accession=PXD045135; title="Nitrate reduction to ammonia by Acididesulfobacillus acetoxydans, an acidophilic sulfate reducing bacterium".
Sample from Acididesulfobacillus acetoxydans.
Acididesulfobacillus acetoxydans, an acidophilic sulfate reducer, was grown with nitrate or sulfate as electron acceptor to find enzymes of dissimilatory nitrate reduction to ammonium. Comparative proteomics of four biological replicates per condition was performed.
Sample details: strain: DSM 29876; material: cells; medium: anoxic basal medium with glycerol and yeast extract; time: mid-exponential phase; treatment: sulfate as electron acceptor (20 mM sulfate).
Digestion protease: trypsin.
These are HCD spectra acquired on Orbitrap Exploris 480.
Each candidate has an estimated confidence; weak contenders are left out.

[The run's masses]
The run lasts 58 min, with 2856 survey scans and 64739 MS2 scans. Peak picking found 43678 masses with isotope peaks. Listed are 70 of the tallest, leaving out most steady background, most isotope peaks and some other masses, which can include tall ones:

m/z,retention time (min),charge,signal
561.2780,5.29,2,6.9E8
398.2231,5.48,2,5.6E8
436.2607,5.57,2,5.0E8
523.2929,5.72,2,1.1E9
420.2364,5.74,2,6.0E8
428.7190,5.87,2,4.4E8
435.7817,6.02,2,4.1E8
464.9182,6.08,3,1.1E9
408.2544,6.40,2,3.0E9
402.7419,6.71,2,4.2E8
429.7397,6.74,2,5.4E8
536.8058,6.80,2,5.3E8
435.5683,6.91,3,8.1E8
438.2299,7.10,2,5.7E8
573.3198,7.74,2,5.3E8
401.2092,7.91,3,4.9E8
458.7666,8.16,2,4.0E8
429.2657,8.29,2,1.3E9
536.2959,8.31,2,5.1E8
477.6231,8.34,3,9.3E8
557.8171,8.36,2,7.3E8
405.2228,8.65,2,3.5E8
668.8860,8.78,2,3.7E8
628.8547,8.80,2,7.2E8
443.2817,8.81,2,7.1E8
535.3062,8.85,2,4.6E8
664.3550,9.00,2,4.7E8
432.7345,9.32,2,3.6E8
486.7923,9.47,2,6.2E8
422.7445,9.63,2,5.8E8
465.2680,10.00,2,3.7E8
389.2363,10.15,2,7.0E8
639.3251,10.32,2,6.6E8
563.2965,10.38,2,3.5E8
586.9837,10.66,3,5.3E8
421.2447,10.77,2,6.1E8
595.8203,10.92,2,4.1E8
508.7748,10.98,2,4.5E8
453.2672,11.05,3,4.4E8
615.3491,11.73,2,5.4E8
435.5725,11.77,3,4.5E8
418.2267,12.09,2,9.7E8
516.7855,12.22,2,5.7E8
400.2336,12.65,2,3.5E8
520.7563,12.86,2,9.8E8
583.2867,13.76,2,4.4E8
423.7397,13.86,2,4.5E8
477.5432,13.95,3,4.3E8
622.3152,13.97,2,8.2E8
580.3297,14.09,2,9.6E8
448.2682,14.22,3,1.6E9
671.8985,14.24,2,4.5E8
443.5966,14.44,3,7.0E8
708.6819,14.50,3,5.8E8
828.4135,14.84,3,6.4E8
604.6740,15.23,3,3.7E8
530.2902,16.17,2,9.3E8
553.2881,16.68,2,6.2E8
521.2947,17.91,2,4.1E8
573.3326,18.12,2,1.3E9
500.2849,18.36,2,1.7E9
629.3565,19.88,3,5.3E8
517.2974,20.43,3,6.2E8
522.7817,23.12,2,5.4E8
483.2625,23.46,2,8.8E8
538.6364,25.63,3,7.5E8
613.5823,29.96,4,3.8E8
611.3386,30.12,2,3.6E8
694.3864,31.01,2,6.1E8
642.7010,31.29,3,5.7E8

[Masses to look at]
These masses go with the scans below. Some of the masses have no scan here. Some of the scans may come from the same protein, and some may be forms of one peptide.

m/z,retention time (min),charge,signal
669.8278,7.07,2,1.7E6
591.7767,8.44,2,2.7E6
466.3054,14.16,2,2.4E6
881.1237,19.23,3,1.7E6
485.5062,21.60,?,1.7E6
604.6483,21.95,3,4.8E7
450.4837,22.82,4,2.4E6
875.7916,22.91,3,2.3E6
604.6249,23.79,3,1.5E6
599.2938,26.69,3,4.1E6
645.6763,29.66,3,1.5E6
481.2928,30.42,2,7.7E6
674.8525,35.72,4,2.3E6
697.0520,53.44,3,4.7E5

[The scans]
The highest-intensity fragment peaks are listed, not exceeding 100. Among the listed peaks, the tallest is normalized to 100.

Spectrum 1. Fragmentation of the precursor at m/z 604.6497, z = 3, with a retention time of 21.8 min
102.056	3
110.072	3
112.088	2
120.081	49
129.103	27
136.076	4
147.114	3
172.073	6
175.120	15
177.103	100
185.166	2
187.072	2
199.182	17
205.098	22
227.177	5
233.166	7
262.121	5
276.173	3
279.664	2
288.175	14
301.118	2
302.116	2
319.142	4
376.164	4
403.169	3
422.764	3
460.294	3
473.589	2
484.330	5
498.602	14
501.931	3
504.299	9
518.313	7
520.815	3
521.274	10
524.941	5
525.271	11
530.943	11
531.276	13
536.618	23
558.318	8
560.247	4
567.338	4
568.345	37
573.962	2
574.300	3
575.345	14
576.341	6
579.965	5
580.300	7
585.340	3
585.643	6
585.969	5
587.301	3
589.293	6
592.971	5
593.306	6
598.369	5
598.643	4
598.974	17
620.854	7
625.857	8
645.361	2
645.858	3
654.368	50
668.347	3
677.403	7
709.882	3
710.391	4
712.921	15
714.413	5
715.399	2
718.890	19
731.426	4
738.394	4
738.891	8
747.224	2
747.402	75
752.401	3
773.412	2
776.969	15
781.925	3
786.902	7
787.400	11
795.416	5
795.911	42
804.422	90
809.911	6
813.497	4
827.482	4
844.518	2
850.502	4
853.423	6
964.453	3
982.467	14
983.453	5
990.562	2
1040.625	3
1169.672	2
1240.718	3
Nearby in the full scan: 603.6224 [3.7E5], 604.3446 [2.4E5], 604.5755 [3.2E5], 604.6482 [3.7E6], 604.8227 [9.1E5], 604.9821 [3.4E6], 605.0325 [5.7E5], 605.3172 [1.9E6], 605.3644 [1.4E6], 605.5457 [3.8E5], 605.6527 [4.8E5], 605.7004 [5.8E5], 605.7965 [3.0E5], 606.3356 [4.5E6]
Best candidate: GFNGEGDKYLGVPFRR
Assignment confidence: 99%
From: Metallo-beta-lactamase super protein (DEACI_0683, A0A8S0WLJ8)
Peaks accounted for: 102.056 -> E immonium, 112.088 -> R-NH3 immonium, 120.081 -> F immonium, 136.076 -> Y immonium, 172.073 -> int. NG, 175.120 -> y1, 177.103 -> a2, 187.072 -> int. GE, 205.098 -> b2, 262.121 -> int. FN, 279.664 -> y4-NH3 2+, 288.175 -> y4 2+, 301.118 -> int. NGE, 302.116 -> b3-NH3, 319.142 -> b3, 376.164 -> b4, 422.764 -> y7 2+, 498.602 -> y13 3+, 504.299 -> y8 2+, 536.618 -> y14 3+, 558.318 -> y4-NH3, 568.345 -> y9 2+, 575.345 -> y4, 585.643 -> y15 3+, 598.643 -> precursor-H2O 3+, 598.974 -> precursor-NH3 3+, 625.857 -> y10 2+, 645.361 -> y11-H2O 2+, 645.858 -> y11-NH3 2+, 654.368 -> y11 2+, 709.882 -> y12-H2O 2+, 714.413 -> y6-NH3, 718.890 -> y12 2+, 738.394 -> y13-H2O 2+, 738.891 -> y13-NH3 2+, 747.402 -> y13 2+, 795.416 -> y14-H2O 2+, 795.911 -> y14-NH3 2+, 804.422 -> y14 2+, 844.518 -> y7, 990.562 -> y8-NH3
Probable co-eluting peptide: LIEGQFPNYK [z=2] - 147.114 -> y1, 227.177 -> b2, 521.274 -> y4, 668.347 -> y5, 853.423 -> y7, 982.467 -> y8

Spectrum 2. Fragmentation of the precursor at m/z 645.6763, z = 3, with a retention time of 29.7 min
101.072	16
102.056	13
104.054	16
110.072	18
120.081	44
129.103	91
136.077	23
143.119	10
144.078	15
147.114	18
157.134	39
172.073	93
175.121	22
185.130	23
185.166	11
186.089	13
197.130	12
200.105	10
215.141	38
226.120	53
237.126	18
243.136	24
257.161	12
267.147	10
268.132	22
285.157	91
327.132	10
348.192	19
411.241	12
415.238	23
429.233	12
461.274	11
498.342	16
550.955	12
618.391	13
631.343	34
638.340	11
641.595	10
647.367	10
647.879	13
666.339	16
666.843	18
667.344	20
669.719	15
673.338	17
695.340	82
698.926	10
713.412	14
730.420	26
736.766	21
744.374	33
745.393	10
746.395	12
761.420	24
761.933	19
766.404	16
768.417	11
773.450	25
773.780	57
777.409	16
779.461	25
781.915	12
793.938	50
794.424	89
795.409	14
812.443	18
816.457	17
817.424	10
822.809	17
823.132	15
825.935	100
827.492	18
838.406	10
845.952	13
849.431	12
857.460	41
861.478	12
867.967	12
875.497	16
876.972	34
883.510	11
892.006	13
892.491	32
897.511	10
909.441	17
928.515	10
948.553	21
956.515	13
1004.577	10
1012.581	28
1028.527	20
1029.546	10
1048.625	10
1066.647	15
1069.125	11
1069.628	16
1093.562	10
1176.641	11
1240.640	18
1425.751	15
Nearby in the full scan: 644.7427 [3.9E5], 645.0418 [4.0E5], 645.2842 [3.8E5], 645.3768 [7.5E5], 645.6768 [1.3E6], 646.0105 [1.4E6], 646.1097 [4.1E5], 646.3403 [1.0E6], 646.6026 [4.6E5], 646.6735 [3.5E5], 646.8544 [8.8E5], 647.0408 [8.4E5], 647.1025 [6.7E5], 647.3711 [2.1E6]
Best candidate: NGLPQGKFDALVSM[Oxidation]LNSK
Assignment confidence: 99%
From: Prokaryotic membrane lipoprotein lipid attachment site profile (DEACI_0900, A0A8S0X0P2)
Peaks accounted for: 101.072 -> Q immonium, 104.054 -> M immonium, 120.081 -> F immonium, 129.103 -> y1-H2O, 144.078 -> a2, 147.114 -> y1, 172.073 -> b2, 257.161 -> a3, 267.147 -> b3-H2O, 268.132 -> b3-NH3, 285.157 -> b3, 348.192 -> y3, 411.241 -> int. PQGK, 461.274 -> y4, 550.955 -> y15 3+, 631.343 -> y6-CH4SO, 673.338 -> int. PQGKFD, 695.340 -> y6, 777.409 -> y14 2+, 793.938 -> y15-CH4SO 2+, 794.424 -> b15 2+, 817.424 -> y15-NH3 2+, 825.935 -> y15 2+, 1028.527 -> b10, 1093.562 -> y10, 1176.641 -> y11-CH4SO, 1240.640 -> y11, 1425.751 -> y13

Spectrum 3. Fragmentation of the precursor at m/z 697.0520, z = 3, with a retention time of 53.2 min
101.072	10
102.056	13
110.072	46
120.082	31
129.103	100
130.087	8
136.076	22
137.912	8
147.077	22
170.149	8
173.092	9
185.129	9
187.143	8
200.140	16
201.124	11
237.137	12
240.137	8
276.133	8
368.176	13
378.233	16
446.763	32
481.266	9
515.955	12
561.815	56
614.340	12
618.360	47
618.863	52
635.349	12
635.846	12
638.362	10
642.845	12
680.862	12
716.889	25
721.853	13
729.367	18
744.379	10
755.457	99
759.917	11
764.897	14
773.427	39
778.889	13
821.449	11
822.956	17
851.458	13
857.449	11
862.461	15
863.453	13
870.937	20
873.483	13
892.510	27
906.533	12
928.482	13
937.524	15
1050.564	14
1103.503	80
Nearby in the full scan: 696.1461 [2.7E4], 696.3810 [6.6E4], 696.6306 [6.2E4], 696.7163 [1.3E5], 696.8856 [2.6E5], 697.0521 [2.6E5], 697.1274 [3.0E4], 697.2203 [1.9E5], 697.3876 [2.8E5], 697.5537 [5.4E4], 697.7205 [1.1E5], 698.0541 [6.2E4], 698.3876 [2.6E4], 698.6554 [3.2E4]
Best candidate: IDKVVLSHGHYDHTGGLLK
Assignment confidence: 60%
Could also be: another sequence or form, 40%
From: Metallo-beta-lactamase super protein (DEACI_0683, A0A8S0WLJ8), if the peptide is right
Peaks accounted for: 110.072 -> H immonium, 129.103 -> y1-H2O, 130.087 -> y1-NH3, 136.076 -> Y immonium, 187.143 -> y3 2+, 201.124 -> a2, 378.233 -> b7 2+, 446.763 -> b8 2+, 755.457 -> b7, 892.510 -> b8

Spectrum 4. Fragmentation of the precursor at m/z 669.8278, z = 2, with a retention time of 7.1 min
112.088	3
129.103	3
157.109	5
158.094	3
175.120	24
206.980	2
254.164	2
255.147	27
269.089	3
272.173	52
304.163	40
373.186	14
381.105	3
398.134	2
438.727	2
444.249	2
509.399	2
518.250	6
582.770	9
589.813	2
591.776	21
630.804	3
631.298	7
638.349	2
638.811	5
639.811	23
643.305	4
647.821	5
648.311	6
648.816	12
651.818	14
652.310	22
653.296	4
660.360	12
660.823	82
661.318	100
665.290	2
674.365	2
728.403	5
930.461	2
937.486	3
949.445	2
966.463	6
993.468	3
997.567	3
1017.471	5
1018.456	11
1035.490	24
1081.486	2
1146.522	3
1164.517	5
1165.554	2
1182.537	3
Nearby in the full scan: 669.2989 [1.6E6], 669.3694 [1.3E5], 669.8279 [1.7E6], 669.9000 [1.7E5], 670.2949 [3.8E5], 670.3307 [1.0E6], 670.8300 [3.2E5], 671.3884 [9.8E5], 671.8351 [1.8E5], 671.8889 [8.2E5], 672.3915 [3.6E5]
Best candidate: RTDYERVDER
Assignment confidence: 99%
From: Metallo-beta-lactamase super protein (DEACI_0683, A0A8S0WLJ8)
Peaks accounted for: 112.088 -> R-NH3 immonium, 157.109 -> y1-H2O, 158.094 -> y1-NH3, 175.120 -> y1, 304.163 -> y2, 373.186 -> b3, 518.250 -> y4, 582.770 -> b9 2+, 591.776 -> y9 2+, 660.823 -> precursor-H2O 2+, 661.318 -> precursor-NH3 2+, 665.290 -> b5, 674.365 -> y5, 949.445 -> y7-NH3, 966.463 -> y7, 1017.471 -> b8-H2O, 1018.456 -> b8-NH3, 1035.490 -> b8, 1081.486 -> y8, 1146.522 -> b9-H2O, 1164.517 -> b9, 1182.537 -> y9

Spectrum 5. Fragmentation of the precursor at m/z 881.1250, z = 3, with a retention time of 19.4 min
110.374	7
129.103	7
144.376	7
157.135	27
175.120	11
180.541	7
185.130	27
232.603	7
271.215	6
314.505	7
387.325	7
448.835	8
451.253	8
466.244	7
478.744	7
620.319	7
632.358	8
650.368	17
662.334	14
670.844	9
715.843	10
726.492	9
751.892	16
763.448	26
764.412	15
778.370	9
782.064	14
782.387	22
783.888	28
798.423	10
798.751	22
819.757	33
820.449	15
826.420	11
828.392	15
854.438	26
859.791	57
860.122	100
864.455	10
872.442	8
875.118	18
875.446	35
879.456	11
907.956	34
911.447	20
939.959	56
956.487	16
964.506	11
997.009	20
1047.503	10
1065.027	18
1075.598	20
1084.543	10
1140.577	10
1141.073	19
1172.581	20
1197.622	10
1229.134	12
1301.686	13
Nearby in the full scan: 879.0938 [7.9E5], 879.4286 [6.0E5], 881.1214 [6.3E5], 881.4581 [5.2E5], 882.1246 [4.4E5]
Best candidate: AIIGGTHLGPASPEQQQKTM[Oxidation]EYLR
Assignment confidence: 99%
From: Metallo-beta-lactamase super protein (DEACI_0683, A0A8S0WLJ8)
Peaks accounted for: 157.135 -> a2, 175.120 -> y1, 185.130 -> b2, 478.744 -> y7 2+, 632.358 -> b7-H2O, 650.368 -> b7, 662.334 -> y10-NH3 2+, 670.844 -> y10 2+, 751.892 -> y12-CH4SO 2+, 763.448 -> b8, 783.888 -> y12 2+, 828.392 -> y6, 859.791 -> precursor-CH4SO 3+, 860.122 -> precursor-CH4SO 3+ 13C, 875.118 -> precursor-H2O 3+, 875.446 -> precursor-NH3 3+, 907.956 -> y16-CH4SO 2+, 911.447 -> y15 2+, 939.959 -> y16 2+, 956.487 -> y7, 1065.027 -> y18 2+, 1075.598 -> b12, 1084.543 -> y8, 1140.577 -> y21-CH4SO 2+, 1141.073 -> y21-CH4SO 2+ 13C, 1172.581 -> y21 2+, 1229.134 -> y22 2+, 1301.686 -> b14

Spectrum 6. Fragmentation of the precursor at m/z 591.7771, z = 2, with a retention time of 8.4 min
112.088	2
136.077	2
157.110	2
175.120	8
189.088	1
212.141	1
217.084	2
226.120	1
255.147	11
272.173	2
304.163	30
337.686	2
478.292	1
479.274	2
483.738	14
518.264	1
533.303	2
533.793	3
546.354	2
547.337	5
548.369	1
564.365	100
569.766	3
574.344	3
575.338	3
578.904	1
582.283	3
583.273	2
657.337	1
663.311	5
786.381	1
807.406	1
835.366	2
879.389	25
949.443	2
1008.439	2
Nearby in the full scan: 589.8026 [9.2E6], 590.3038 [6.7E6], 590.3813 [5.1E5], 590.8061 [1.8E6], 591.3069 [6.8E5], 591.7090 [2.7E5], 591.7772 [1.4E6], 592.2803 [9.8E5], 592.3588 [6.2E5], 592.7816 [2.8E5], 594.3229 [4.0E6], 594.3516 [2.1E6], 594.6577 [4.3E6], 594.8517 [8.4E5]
Against scan 4, this peptide measures about 156.10 Da lighter. The peaks in common include scan 4's y1 and y2. Shifted by that mass: that scan's b3 to 217.084 (b2 here), b8 to 879.389 (b7 here), b9 to 1008.439 (b8 here), y5 to 518.264 (y4 here).
Best candidate: TDYERVDER
Assignment confidence: 99%
From: Metallo-beta-lactamase super protein (DEACI_0683, A0A8S0WLJ8)
Peaks accounted for: 112.088 -> R-NH3 immonium, 136.077 -> Y immonium, 157.110 -> y1-H2O, 175.120 -> y1, 189.088 -> a2, 217.084 -> b2, 304.163 -> y2, 337.686 -> y5 2+, 483.738 -> y7 2+, 518.264 -> y4, 583.273 -> precursor-NH3 2+, 657.337 -> y5-NH3, 786.381 -> y6-NH3, 879.389 -> b7, 949.443 -> y7-NH3, 1008.439 -> b8

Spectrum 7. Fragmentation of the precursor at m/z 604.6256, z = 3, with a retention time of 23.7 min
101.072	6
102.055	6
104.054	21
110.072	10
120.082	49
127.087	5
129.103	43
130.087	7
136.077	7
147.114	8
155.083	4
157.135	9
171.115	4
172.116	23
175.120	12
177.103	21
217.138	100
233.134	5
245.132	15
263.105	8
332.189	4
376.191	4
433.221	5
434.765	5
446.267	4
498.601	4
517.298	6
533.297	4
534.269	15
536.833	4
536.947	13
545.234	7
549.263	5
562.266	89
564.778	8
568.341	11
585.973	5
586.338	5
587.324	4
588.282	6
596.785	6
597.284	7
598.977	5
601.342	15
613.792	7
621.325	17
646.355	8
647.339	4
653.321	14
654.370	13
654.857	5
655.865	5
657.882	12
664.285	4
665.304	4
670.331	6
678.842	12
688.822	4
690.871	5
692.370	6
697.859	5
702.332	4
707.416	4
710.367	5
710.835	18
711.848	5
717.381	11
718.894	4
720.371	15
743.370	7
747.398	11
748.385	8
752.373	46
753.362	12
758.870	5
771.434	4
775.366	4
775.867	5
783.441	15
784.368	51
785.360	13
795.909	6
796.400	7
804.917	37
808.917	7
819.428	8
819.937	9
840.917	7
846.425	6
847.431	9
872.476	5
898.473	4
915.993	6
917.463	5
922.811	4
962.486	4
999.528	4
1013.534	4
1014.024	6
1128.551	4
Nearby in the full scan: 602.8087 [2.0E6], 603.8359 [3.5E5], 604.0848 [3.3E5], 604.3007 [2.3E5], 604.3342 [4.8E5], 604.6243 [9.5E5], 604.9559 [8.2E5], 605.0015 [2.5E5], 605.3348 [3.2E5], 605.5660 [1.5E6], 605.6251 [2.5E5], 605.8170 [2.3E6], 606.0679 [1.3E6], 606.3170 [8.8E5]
Best candidate: MIFDLTEDHIM[Oxidation]M[Oxidation]RK
Assignment confidence: 99%
From: Acyl-CoA dehydrogenase (DEACI_1119, A0A8S0XAY4)
Peaks accounted for: 102.055 -> E immonium, 104.054 -> M immonium, 110.072 -> H immonium, 120.082 -> F immonium, 129.103 -> y1-H2O, 130.087 -> y1-NH3, 147.114 -> y1, 217.138 -> a2, 245.132 -> b2, 433.221 -> y3-NH3, 564.778 -> y9-CH4SO 2+, 596.785 -> y9 2+, 597.284 -> y4, 621.325 -> y10-CH4SO 2+, 653.321 -> y10 2+, 710.367 -> y5, 710.835 -> y11 2+, 752.373 -> y12-CH4SO 2+, 775.366 -> y12-H2O 2+, 775.867 -> y12-H2O 2+ 13C, 784.368 -> y12 2+, 808.917 -> y13-CH4SO 2+, 840.917 -> y13 2+, 847.431 -> y6, 1128.551 -> y9-CH4SO
Probable co-eluting peptide: ADVLKAQGLAEAEAVEAK [z=3] - 517.298 -> y5, 717.381 -> y7, 783.441 -> b8, 846.425 -> y8, 917.463 -> y9

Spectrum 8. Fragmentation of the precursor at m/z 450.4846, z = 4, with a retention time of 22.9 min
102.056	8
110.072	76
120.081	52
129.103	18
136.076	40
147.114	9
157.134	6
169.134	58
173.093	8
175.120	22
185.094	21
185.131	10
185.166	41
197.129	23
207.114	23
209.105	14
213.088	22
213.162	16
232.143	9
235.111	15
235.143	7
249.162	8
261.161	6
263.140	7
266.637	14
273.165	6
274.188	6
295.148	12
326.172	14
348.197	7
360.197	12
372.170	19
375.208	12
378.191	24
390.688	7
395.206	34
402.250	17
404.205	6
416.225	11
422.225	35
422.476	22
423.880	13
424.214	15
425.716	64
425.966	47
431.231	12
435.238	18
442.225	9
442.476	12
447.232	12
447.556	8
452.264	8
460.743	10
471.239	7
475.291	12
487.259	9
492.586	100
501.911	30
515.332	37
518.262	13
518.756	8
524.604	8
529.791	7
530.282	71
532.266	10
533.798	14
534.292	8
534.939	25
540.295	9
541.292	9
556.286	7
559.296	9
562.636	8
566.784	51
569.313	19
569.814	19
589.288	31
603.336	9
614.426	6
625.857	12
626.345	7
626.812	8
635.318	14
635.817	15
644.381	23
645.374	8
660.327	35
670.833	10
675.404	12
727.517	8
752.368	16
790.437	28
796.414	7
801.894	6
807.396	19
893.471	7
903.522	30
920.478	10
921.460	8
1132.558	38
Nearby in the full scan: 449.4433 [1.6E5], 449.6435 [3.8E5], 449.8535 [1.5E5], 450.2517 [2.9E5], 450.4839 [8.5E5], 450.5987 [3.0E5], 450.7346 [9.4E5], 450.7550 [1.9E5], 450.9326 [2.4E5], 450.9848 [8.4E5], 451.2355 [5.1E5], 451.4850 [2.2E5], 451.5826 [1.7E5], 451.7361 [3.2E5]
Best candidate: VPVYAHPDLFAGHYGR
Assignment confidence: 99%
From: Metallo-beta-lactamase super protein (DEACI_0683, A0A8S0WLJ8)
Peaks accounted for: 110.072 -> H immonium, 120.081 -> F immonium, 136.076 -> Y immonium, 169.134 -> a2, 175.120 -> y1, 197.129 -> b2, 232.143 -> y2, 266.637 -> y4 2+, 295.148 -> y5 2+, 326.172 -> int. PDL, 360.197 -> int. PVY, 372.170 -> int. YAH, 378.191 -> y10 3+, 395.206 -> y3, 404.205 -> y7 2+, 423.880 -> y11 3+, 424.214 -> y11 3+ 13C, 425.716 -> y15 4+, 425.966 -> y15 4+ 13C, 431.231 -> int. PVYA, 447.556 -> y12 3+, 460.743 -> y8 2+, 471.239 -> int. VYAH, 501.911 -> y13 3+, 518.262 -> y9 2+, 532.266 -> y4, 534.939 -> y14 3+, 566.784 -> y10 2+, 589.288 -> y5, 626.812 -> y11-NH3 2+, 635.318 -> y11 2+, 635.817 -> y11 2+ 13C, 660.327 -> y6, 670.833 -> y12 2+, 752.368 -> y13 2+, 801.894 -> y14 2+, 807.396 -> y7, 920.478 -> y8, 1132.558 -> y10
Probable co-eluting peptide: VLAYLDTVEKAK [z=3] - 147.114 -> y1, 213.162 -> b2, 475.291 -> y4, 675.404 -> y6, 790.437 -> y7, 903.522 -> y8

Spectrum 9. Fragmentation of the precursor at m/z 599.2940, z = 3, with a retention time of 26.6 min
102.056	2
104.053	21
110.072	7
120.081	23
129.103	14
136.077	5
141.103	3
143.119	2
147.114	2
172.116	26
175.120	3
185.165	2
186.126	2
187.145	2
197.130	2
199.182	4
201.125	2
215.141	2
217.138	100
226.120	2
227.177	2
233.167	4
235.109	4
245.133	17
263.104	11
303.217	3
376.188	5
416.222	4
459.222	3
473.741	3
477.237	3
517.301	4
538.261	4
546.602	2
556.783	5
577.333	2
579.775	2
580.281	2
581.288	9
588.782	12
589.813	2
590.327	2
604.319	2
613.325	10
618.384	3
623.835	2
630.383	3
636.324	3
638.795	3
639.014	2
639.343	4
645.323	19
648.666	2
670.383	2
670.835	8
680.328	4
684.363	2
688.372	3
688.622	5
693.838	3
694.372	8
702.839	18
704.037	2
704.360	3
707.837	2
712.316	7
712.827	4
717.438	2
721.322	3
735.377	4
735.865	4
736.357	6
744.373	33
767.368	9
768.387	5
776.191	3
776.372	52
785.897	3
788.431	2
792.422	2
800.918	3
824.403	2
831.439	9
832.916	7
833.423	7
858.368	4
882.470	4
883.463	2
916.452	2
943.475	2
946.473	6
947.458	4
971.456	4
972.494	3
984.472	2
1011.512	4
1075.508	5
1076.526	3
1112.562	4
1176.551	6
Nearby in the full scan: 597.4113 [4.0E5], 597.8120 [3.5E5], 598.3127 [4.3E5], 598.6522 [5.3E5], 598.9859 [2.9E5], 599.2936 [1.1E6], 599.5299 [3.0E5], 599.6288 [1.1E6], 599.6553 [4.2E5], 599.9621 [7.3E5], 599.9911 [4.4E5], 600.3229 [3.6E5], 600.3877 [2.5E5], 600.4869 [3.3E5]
Against scan 7, this peptide measures about 15.99 Da lighter. The peaks in common include scan 7's b2 and y1. Shifted by that mass, divided by the ion's charge: that scan's y4 to 581.288, y5 to 694.372, y6 to 831.439, y9 2+ to 588.782, y10 2+ to 645.323.
Best candidate: MIFDLTEDHIMM[Oxidation]RK
Assignment confidence: 55%
Could also be: MIFDLTEDHIM[Oxidation]MRK, 45%
The doubt is over which residue is modified.
From: Acyl-CoA dehydrogenase (DEACI_1119, A0A8S0XAY4)
Peaks accounted for, assuming the first: 102.056 -> E immonium, 104.053 -> M immonium, 110.072 -> H immonium, 120.081 -> F immonium, 129.103 -> y1-H2O, 147.114 -> y1, 187.145 -> int. LT-CO, 197.130 -> int. LT-H2O, 215.141 -> int. LT, 217.138 -> a2, 235.109 -> int. FD-CO, 245.133 -> b2, 263.104 -> int. FD, 303.217 -> y2, 376.188 -> int. IFD, 416.222 -> y6 2+, 473.741 -> y7 2+, 477.237 -> int. FDLT, 538.261 -> y8 2+, 556.783 -> y9-CH4SO 2+, 579.775 -> y9-H2O 2+, 580.281 -> y9-H2O 2+ 13C, 581.288 -> y4, 588.782 -> y9 2+, 613.325 -> y10-CH4SO 2+, 630.383 -> y5-CH4SO, 636.324 -> y10-H2O 2+, 645.323 -> y10 2+, 670.835 -> y11-CH4SO 2+, 693.838 -> y11-H2O 2+, 694.372 -> y5, 702.839 -> y11 2+, 744.373 -> y12-CH4SO 2+, 767.368 -> y12-H2O 2+, 776.372 -> y12 2+, 800.918 -> y13-CH4SO 2+, 824.403 -> y13-NH3 2+, 831.439 -> y6, 832.916 -> y13 2+, 833.423 -> y13 2+ 13C, 882.470 -> y7-CH4SO, 946.473 -> y7, 1011.512 -> y8-CH4SO, 1075.508 -> y8, 1112.562 -> y9-CH4SO, 1176.551 -> y9

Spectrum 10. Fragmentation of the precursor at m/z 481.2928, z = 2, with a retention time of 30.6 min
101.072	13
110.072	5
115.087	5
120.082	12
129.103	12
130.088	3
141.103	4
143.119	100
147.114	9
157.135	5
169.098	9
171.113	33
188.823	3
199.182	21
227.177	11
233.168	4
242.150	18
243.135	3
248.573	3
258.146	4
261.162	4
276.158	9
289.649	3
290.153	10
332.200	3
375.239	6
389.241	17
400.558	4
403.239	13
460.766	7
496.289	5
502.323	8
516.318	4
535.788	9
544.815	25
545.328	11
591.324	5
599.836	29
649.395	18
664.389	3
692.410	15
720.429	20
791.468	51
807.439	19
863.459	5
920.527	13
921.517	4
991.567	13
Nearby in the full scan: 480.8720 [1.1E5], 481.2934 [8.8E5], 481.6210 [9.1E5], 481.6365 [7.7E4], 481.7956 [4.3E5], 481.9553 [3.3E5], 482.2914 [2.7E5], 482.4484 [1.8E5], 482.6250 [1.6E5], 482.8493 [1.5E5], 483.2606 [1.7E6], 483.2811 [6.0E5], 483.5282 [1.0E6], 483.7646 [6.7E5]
Best candidate: GIAAFILEK
Assignment confidence: 99%
From: Acyl-CoA dehydrogenase (DEACI_1119, A0A8S0XAY4)
Peaks accounted for: 120.082 -> F immonium, 129.103 -> y1-H2O, 130.088 -> y1-NH3, 143.119 -> a2, 147.114 -> y1, 171.113 -> b2, 199.182 -> int. IL-CO, 227.177 -> int. IL, 233.168 -> int. FI-CO, 242.150 -> b3, 243.135 -> int. LE, 258.146 -> y2-H2O, 261.162 -> int. FI, 276.158 -> y2, 290.153 -> int. AAF, 332.200 -> int. AFI, 389.241 -> y3, 403.239 -> int. IAAF, 502.323 -> y4, 649.395 -> y5, 720.429 -> y6, 791.468 -> y7

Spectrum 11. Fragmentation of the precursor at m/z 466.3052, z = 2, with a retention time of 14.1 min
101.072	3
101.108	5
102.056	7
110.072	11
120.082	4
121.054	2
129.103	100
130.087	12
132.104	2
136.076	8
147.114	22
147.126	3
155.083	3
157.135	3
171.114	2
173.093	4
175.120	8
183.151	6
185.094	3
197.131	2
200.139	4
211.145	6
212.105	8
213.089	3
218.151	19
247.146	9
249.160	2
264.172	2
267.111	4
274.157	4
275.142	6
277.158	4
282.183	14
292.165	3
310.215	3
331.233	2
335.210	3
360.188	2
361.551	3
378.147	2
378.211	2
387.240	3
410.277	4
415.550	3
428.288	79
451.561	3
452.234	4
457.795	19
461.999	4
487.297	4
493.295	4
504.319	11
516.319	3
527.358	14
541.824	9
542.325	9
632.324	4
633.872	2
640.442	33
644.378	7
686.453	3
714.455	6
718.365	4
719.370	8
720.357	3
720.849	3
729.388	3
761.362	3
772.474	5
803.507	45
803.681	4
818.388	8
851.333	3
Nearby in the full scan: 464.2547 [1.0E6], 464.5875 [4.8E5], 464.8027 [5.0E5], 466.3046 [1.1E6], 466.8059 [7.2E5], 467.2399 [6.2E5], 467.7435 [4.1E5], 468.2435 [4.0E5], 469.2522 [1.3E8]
Best candidate: KYLVPLAK
Assignment confidence: 99%
From: Acyl-CoA dehydrogenase (DEACI_1119, A0A8S0XAY4)
Peaks accounted for: 101.108 -> a1, 129.103 -> y1-H2O, 130.087 -> y1-NH3, 136.076 -> Y immonium, 147.114 -> y1, 183.151 -> int. PL-CO, 197.131 -> int. VP, 200.139 -> y2-H2O, 211.145 -> int. PL, 218.151 -> y2, 249.160 -> int. YL-CO, 264.172 -> a2, 274.157 -> b2-H2O, 275.142 -> b2-NH3, 277.158 -> int. YL, 282.183 -> int. PLA, 292.165 -> b2, 310.215 -> int. LVP, 331.233 -> y3, 387.240 -> b3-H2O, 410.277 -> y4-H2O, 428.288 -> y4, 457.795 -> precursor-NH3 2+, 487.297 -> b4-NH3, 504.319 -> b4, 527.358 -> y5, 640.442 -> y6, 714.455 -> b6, 803.507 -> y7

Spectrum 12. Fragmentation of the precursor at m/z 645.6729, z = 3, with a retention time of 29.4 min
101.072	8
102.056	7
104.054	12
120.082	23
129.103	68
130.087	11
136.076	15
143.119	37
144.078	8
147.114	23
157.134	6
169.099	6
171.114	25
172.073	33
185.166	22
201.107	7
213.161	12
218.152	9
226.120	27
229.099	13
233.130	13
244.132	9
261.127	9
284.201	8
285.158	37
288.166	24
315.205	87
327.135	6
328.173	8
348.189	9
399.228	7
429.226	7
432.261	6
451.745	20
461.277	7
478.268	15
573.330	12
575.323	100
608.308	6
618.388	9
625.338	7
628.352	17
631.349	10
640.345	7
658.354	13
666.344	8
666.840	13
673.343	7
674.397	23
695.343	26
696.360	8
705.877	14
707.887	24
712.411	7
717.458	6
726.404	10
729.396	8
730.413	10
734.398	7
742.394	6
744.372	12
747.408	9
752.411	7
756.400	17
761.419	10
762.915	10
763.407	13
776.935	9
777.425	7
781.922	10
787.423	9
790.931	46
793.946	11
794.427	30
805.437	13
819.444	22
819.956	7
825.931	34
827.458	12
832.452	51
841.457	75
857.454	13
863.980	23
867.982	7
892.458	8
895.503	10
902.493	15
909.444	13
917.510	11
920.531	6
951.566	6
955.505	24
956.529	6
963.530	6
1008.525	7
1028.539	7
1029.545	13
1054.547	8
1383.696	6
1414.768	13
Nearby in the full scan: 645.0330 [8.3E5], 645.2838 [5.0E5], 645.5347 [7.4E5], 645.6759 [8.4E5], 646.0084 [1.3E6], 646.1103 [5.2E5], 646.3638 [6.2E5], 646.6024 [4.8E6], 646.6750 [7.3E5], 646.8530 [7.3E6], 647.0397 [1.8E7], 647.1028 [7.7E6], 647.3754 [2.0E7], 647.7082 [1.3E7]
Same precursor as scan 2 and at about the same time. Recurring here: scan 2's b3, b10, b15 2+, y1, y3, y4, y6 and y15 2+.
Best candidate: NGLPQGKFDALVSM[Oxidation]LNSK
Assignment confidence: 90%
From: Prokaryotic membrane lipoprotein lipid attachment site profile (DEACI_0900, A0A8S0X0P2)
Peaks accounted for: 101.072 -> Q immonium, 104.054 -> M immonium, 120.082 -> F immonium, 129.103 -> y1-H2O, 130.087 -> y1-NH3, 144.078 -> a2, 147.114 -> y1, 172.073 -> b2, 285.158 -> b3, 348.189 -> y3, 461.277 -> y4, 608.308 -> y5, 631.349 -> y6-CH4SO, 695.343 -> y6, 730.413 -> y7-CH4SO, 794.427 -> b15 2+, 825.931 -> y15 2+, 1028.539 -> b10
Probable co-eluting peptide: AVLDKMEAQLRPVETPMVPYPAK [z=4] - 171.114 -> b2, 218.152 -> y2, 284.201 -> b3, 315.205 -> y3, 399.228 -> b4, 478.268 -> y4, 575.323 -> y5, 805.437 -> y7

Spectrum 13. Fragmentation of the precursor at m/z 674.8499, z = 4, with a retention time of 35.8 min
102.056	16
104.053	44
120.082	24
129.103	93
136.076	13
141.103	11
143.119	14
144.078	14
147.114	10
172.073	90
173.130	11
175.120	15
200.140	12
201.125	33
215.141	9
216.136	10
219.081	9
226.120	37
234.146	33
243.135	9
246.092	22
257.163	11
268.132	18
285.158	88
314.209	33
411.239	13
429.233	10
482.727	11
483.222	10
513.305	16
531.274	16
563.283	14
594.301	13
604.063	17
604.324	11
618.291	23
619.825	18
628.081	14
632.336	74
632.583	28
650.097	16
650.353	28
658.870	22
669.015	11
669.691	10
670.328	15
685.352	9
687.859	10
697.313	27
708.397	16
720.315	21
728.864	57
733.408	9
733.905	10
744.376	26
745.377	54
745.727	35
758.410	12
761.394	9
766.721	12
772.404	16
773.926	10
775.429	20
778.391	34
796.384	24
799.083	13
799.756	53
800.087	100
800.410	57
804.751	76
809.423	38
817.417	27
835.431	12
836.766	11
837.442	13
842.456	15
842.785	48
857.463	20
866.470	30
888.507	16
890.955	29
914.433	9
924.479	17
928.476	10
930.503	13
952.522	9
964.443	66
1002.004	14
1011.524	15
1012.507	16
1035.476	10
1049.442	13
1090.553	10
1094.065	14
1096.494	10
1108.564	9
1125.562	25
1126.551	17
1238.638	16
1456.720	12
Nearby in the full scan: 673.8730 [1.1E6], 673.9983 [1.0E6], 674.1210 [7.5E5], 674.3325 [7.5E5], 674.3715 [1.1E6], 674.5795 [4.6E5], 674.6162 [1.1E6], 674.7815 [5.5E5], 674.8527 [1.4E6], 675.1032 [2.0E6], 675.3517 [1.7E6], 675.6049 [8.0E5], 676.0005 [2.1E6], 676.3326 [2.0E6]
Against scan 2, the neutral mass is about 761.36 Da heavier. Shared peaks include scan 2's b2, b3 and y1. Shifted by that mass, divided by the ion's charge: scan 2's y6 to 1456.720 (y13 here), y15 3+ to 804.751 (y22 3+ here).
Best candidate: NGLPQGKFDALVSMLNSKVGNYESK
Assignment confidence: 99%
From: Prokaryotic membrane lipoprotein lipid attachment site profile (DEACI_0900, A0A8S0X0P2)
Peaks accounted for: 102.056 -> E immonium, 104.053 -> M immonium, 120.082 -> F immonium, 129.103 -> y1-H2O, 136.076 -> Y immonium, 144.078 -> a2, 147.114 -> y1, 172.073 -> b2, 216.136 -> y2-H2O, 234.146 -> y2, 257.163 -> a3, 268.132 -> b3-NH3, 285.158 -> b3, 411.239 -> int. PQGK, 563.283 -> y10 2+, 619.825 -> y11 2+, 685.352 -> y12 2+, 697.313 -> y6, 728.864 -> y13 2+, 772.404 -> y21 3+, 778.391 -> y14 2+, 796.384 -> y7, 804.751 -> y22 3+, 842.456 -> b8, 924.479 -> y8, 1011.524 -> y9, 1094.065 -> y20 2+, 1125.562 -> y10, 1238.638 -> y11, 1456.720 -> y13

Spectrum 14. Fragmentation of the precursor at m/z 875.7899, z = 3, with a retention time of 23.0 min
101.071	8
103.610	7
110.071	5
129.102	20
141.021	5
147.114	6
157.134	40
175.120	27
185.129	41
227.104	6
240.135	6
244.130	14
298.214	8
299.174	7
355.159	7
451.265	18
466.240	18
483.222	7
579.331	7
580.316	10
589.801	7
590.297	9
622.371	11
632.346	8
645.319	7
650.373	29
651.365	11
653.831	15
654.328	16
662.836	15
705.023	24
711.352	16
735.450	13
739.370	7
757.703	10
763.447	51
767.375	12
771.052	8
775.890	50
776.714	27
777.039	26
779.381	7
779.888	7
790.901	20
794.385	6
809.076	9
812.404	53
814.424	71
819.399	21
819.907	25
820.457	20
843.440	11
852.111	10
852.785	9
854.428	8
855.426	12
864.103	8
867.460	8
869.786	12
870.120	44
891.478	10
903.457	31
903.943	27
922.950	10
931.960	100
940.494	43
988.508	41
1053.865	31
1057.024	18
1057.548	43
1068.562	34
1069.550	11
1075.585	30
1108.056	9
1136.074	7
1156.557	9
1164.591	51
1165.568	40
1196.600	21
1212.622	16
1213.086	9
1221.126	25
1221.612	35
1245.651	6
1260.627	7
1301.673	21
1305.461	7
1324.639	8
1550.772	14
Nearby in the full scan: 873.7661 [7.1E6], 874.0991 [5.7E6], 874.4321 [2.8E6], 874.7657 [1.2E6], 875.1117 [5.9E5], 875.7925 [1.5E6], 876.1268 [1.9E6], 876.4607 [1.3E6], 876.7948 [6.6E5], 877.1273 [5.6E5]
Relative to scan 5, the neutral mass is about 16.01 Da lighter. Recurring here: that scan's b2, b7, b8, b12, b14 and y1. Moved by the same mass, divided by the ion's charge: scan 5's y6 to 812.404, y7 to 940.494, y8 to 1068.562, y10 2+ to 662.836, y12 2+ to 775.890.
Best candidate: AIIGGTHLGPASPEQQQKTMEYLR
Assignment confidence: 99%
From: Metallo-beta-lactamase super protein (DEACI_0683, A0A8S0WLJ8)
Peaks accounted for: 101.071 -> Q immonium, 110.071 -> H immonium, 157.134 -> a2, 175.120 -> y1, 185.129 -> b2, 227.104 -> int. PE, 298.214 -> b3, 451.265 -> y3, 483.222 -> int. PEQQ, 580.316 -> y4, 589.801 -> y9-H2O 2+, 590.297 -> y9-NH3 2+, 622.371 -> a7, 632.346 -> b7-H2O, 650.373 -> b7, 653.831 -> y10-H2O 2+, 654.328 -> y10-NH3 2+, 662.836 -> y10 2+, 711.352 -> y5, 735.450 -> a8, 763.447 -> b8, 767.375 -> y12-NH3 2+, 775.890 -> y12 2+, 794.385 -> y6-H2O, 812.404 -> y6, 819.399 -> y13 2+, 819.907 -> y13 2+ 13C, 820.457 -> b9, 843.440 -> b17 2+, 852.111 -> y23 3+, 869.786 -> precursor-H2O 3+, 870.120 -> precursor-NH3 3+, 903.457 -> y15 2+, 922.950 -> y16-H2O 2+, 931.960 -> y16 2+, 940.494 -> y7, 988.508 -> y17 2+, 1057.024 -> y18 2+, 1068.562 -> y8, 1075.585 -> b12, 1136.074 -> y20 2+, 1164.591 -> y21 2+, 1196.600 -> y9, 1212.622 -> y22-NH3 2+, 1221.126 -> y22 2+, 1301.673 -> b14, 1550.772 -> y12

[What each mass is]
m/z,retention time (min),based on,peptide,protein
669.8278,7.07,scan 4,RTDYERVDER,Metallo-beta-lactamase super protein (A0A8S0WLJ8)
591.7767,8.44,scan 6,TDYERVDER,Metallo-beta-lactamase super protein (A0A8S0WLJ8)
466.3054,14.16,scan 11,KYLVPLAK,Acyl-CoA dehydrogenase (A0A8S0XAY4)
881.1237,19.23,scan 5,AIIGGTHLGPASPEQQQKTM[Oxidation]EYLR,Metallo-beta-lactamase super protein (A0A8S0WLJ8)
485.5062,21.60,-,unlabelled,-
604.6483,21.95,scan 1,GFNGEGDKYLGVPFRR,Metallo-beta-lactamase super protein (A0A8S0WLJ8)
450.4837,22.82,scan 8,VPVYAHPDLFAGHYGR,Metallo-beta-lactamase super protein (A0A8S0WLJ8)
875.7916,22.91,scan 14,AIIGGTHLGPASPEQQQKTMEYLR,Metallo-beta-lactamase super protein (A0A8S0WLJ8)
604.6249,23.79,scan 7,MIFDLTEDHIM[Oxidation]M[Oxidation]RK,Acyl-CoA dehydrogenase (A0A8S0XAY4)
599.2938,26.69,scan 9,MIFDLTEDHIMM[Oxidation]RK (site uncertain),Acyl-CoA dehydrogenase (A0A8S0XAY4)
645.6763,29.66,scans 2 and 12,NGLPQGKFDALVSM[Oxidation]LNSK,Prokaryotic membrane lipoprotein lipid attachment site profile (A0A8S0X0P2)
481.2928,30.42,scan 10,GIAAFILEK,Acyl-CoA dehydrogenase (A0A8S0XAY4)
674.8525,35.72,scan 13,NGLPQGKFDALVSMLNSKVGNYESK,Prokaryotic membrane lipoprotein lipid attachment site profile (A0A8S0X0P2)
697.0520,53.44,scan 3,IDKVVLSHGHYDHTGGLLK (uncertain),"Metallo-beta-lactamase super protein (A0A8S0WLJ8), if the peptide is right"

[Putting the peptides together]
- Scans 1, 4, 5, 6, 8 and 14: 5 peptides of Metallo-beta-lactamase super protein (DEACI_0683, A0A8S0WLJ8). These scans cover residues 86-117, 149-158 and 215-238 of its 278 residues. Scan 3 may belong here too.
- Scans 2, 12 and 13: 2 peptides of Prokaryotic membrane lipoprotein lipid attachment site profile (DEACI_0900, A0A8S0X0P2). These scans cover residues 68-92 of its 150 residues.
- Scans 7, 9, 10 and 11: 3 peptides of Acyl-CoA dehydrogenase (DEACI_1119, A0A8S0XAY4). These scans cover residues 1-14, 109-116 and 180-188 of its 380 residues.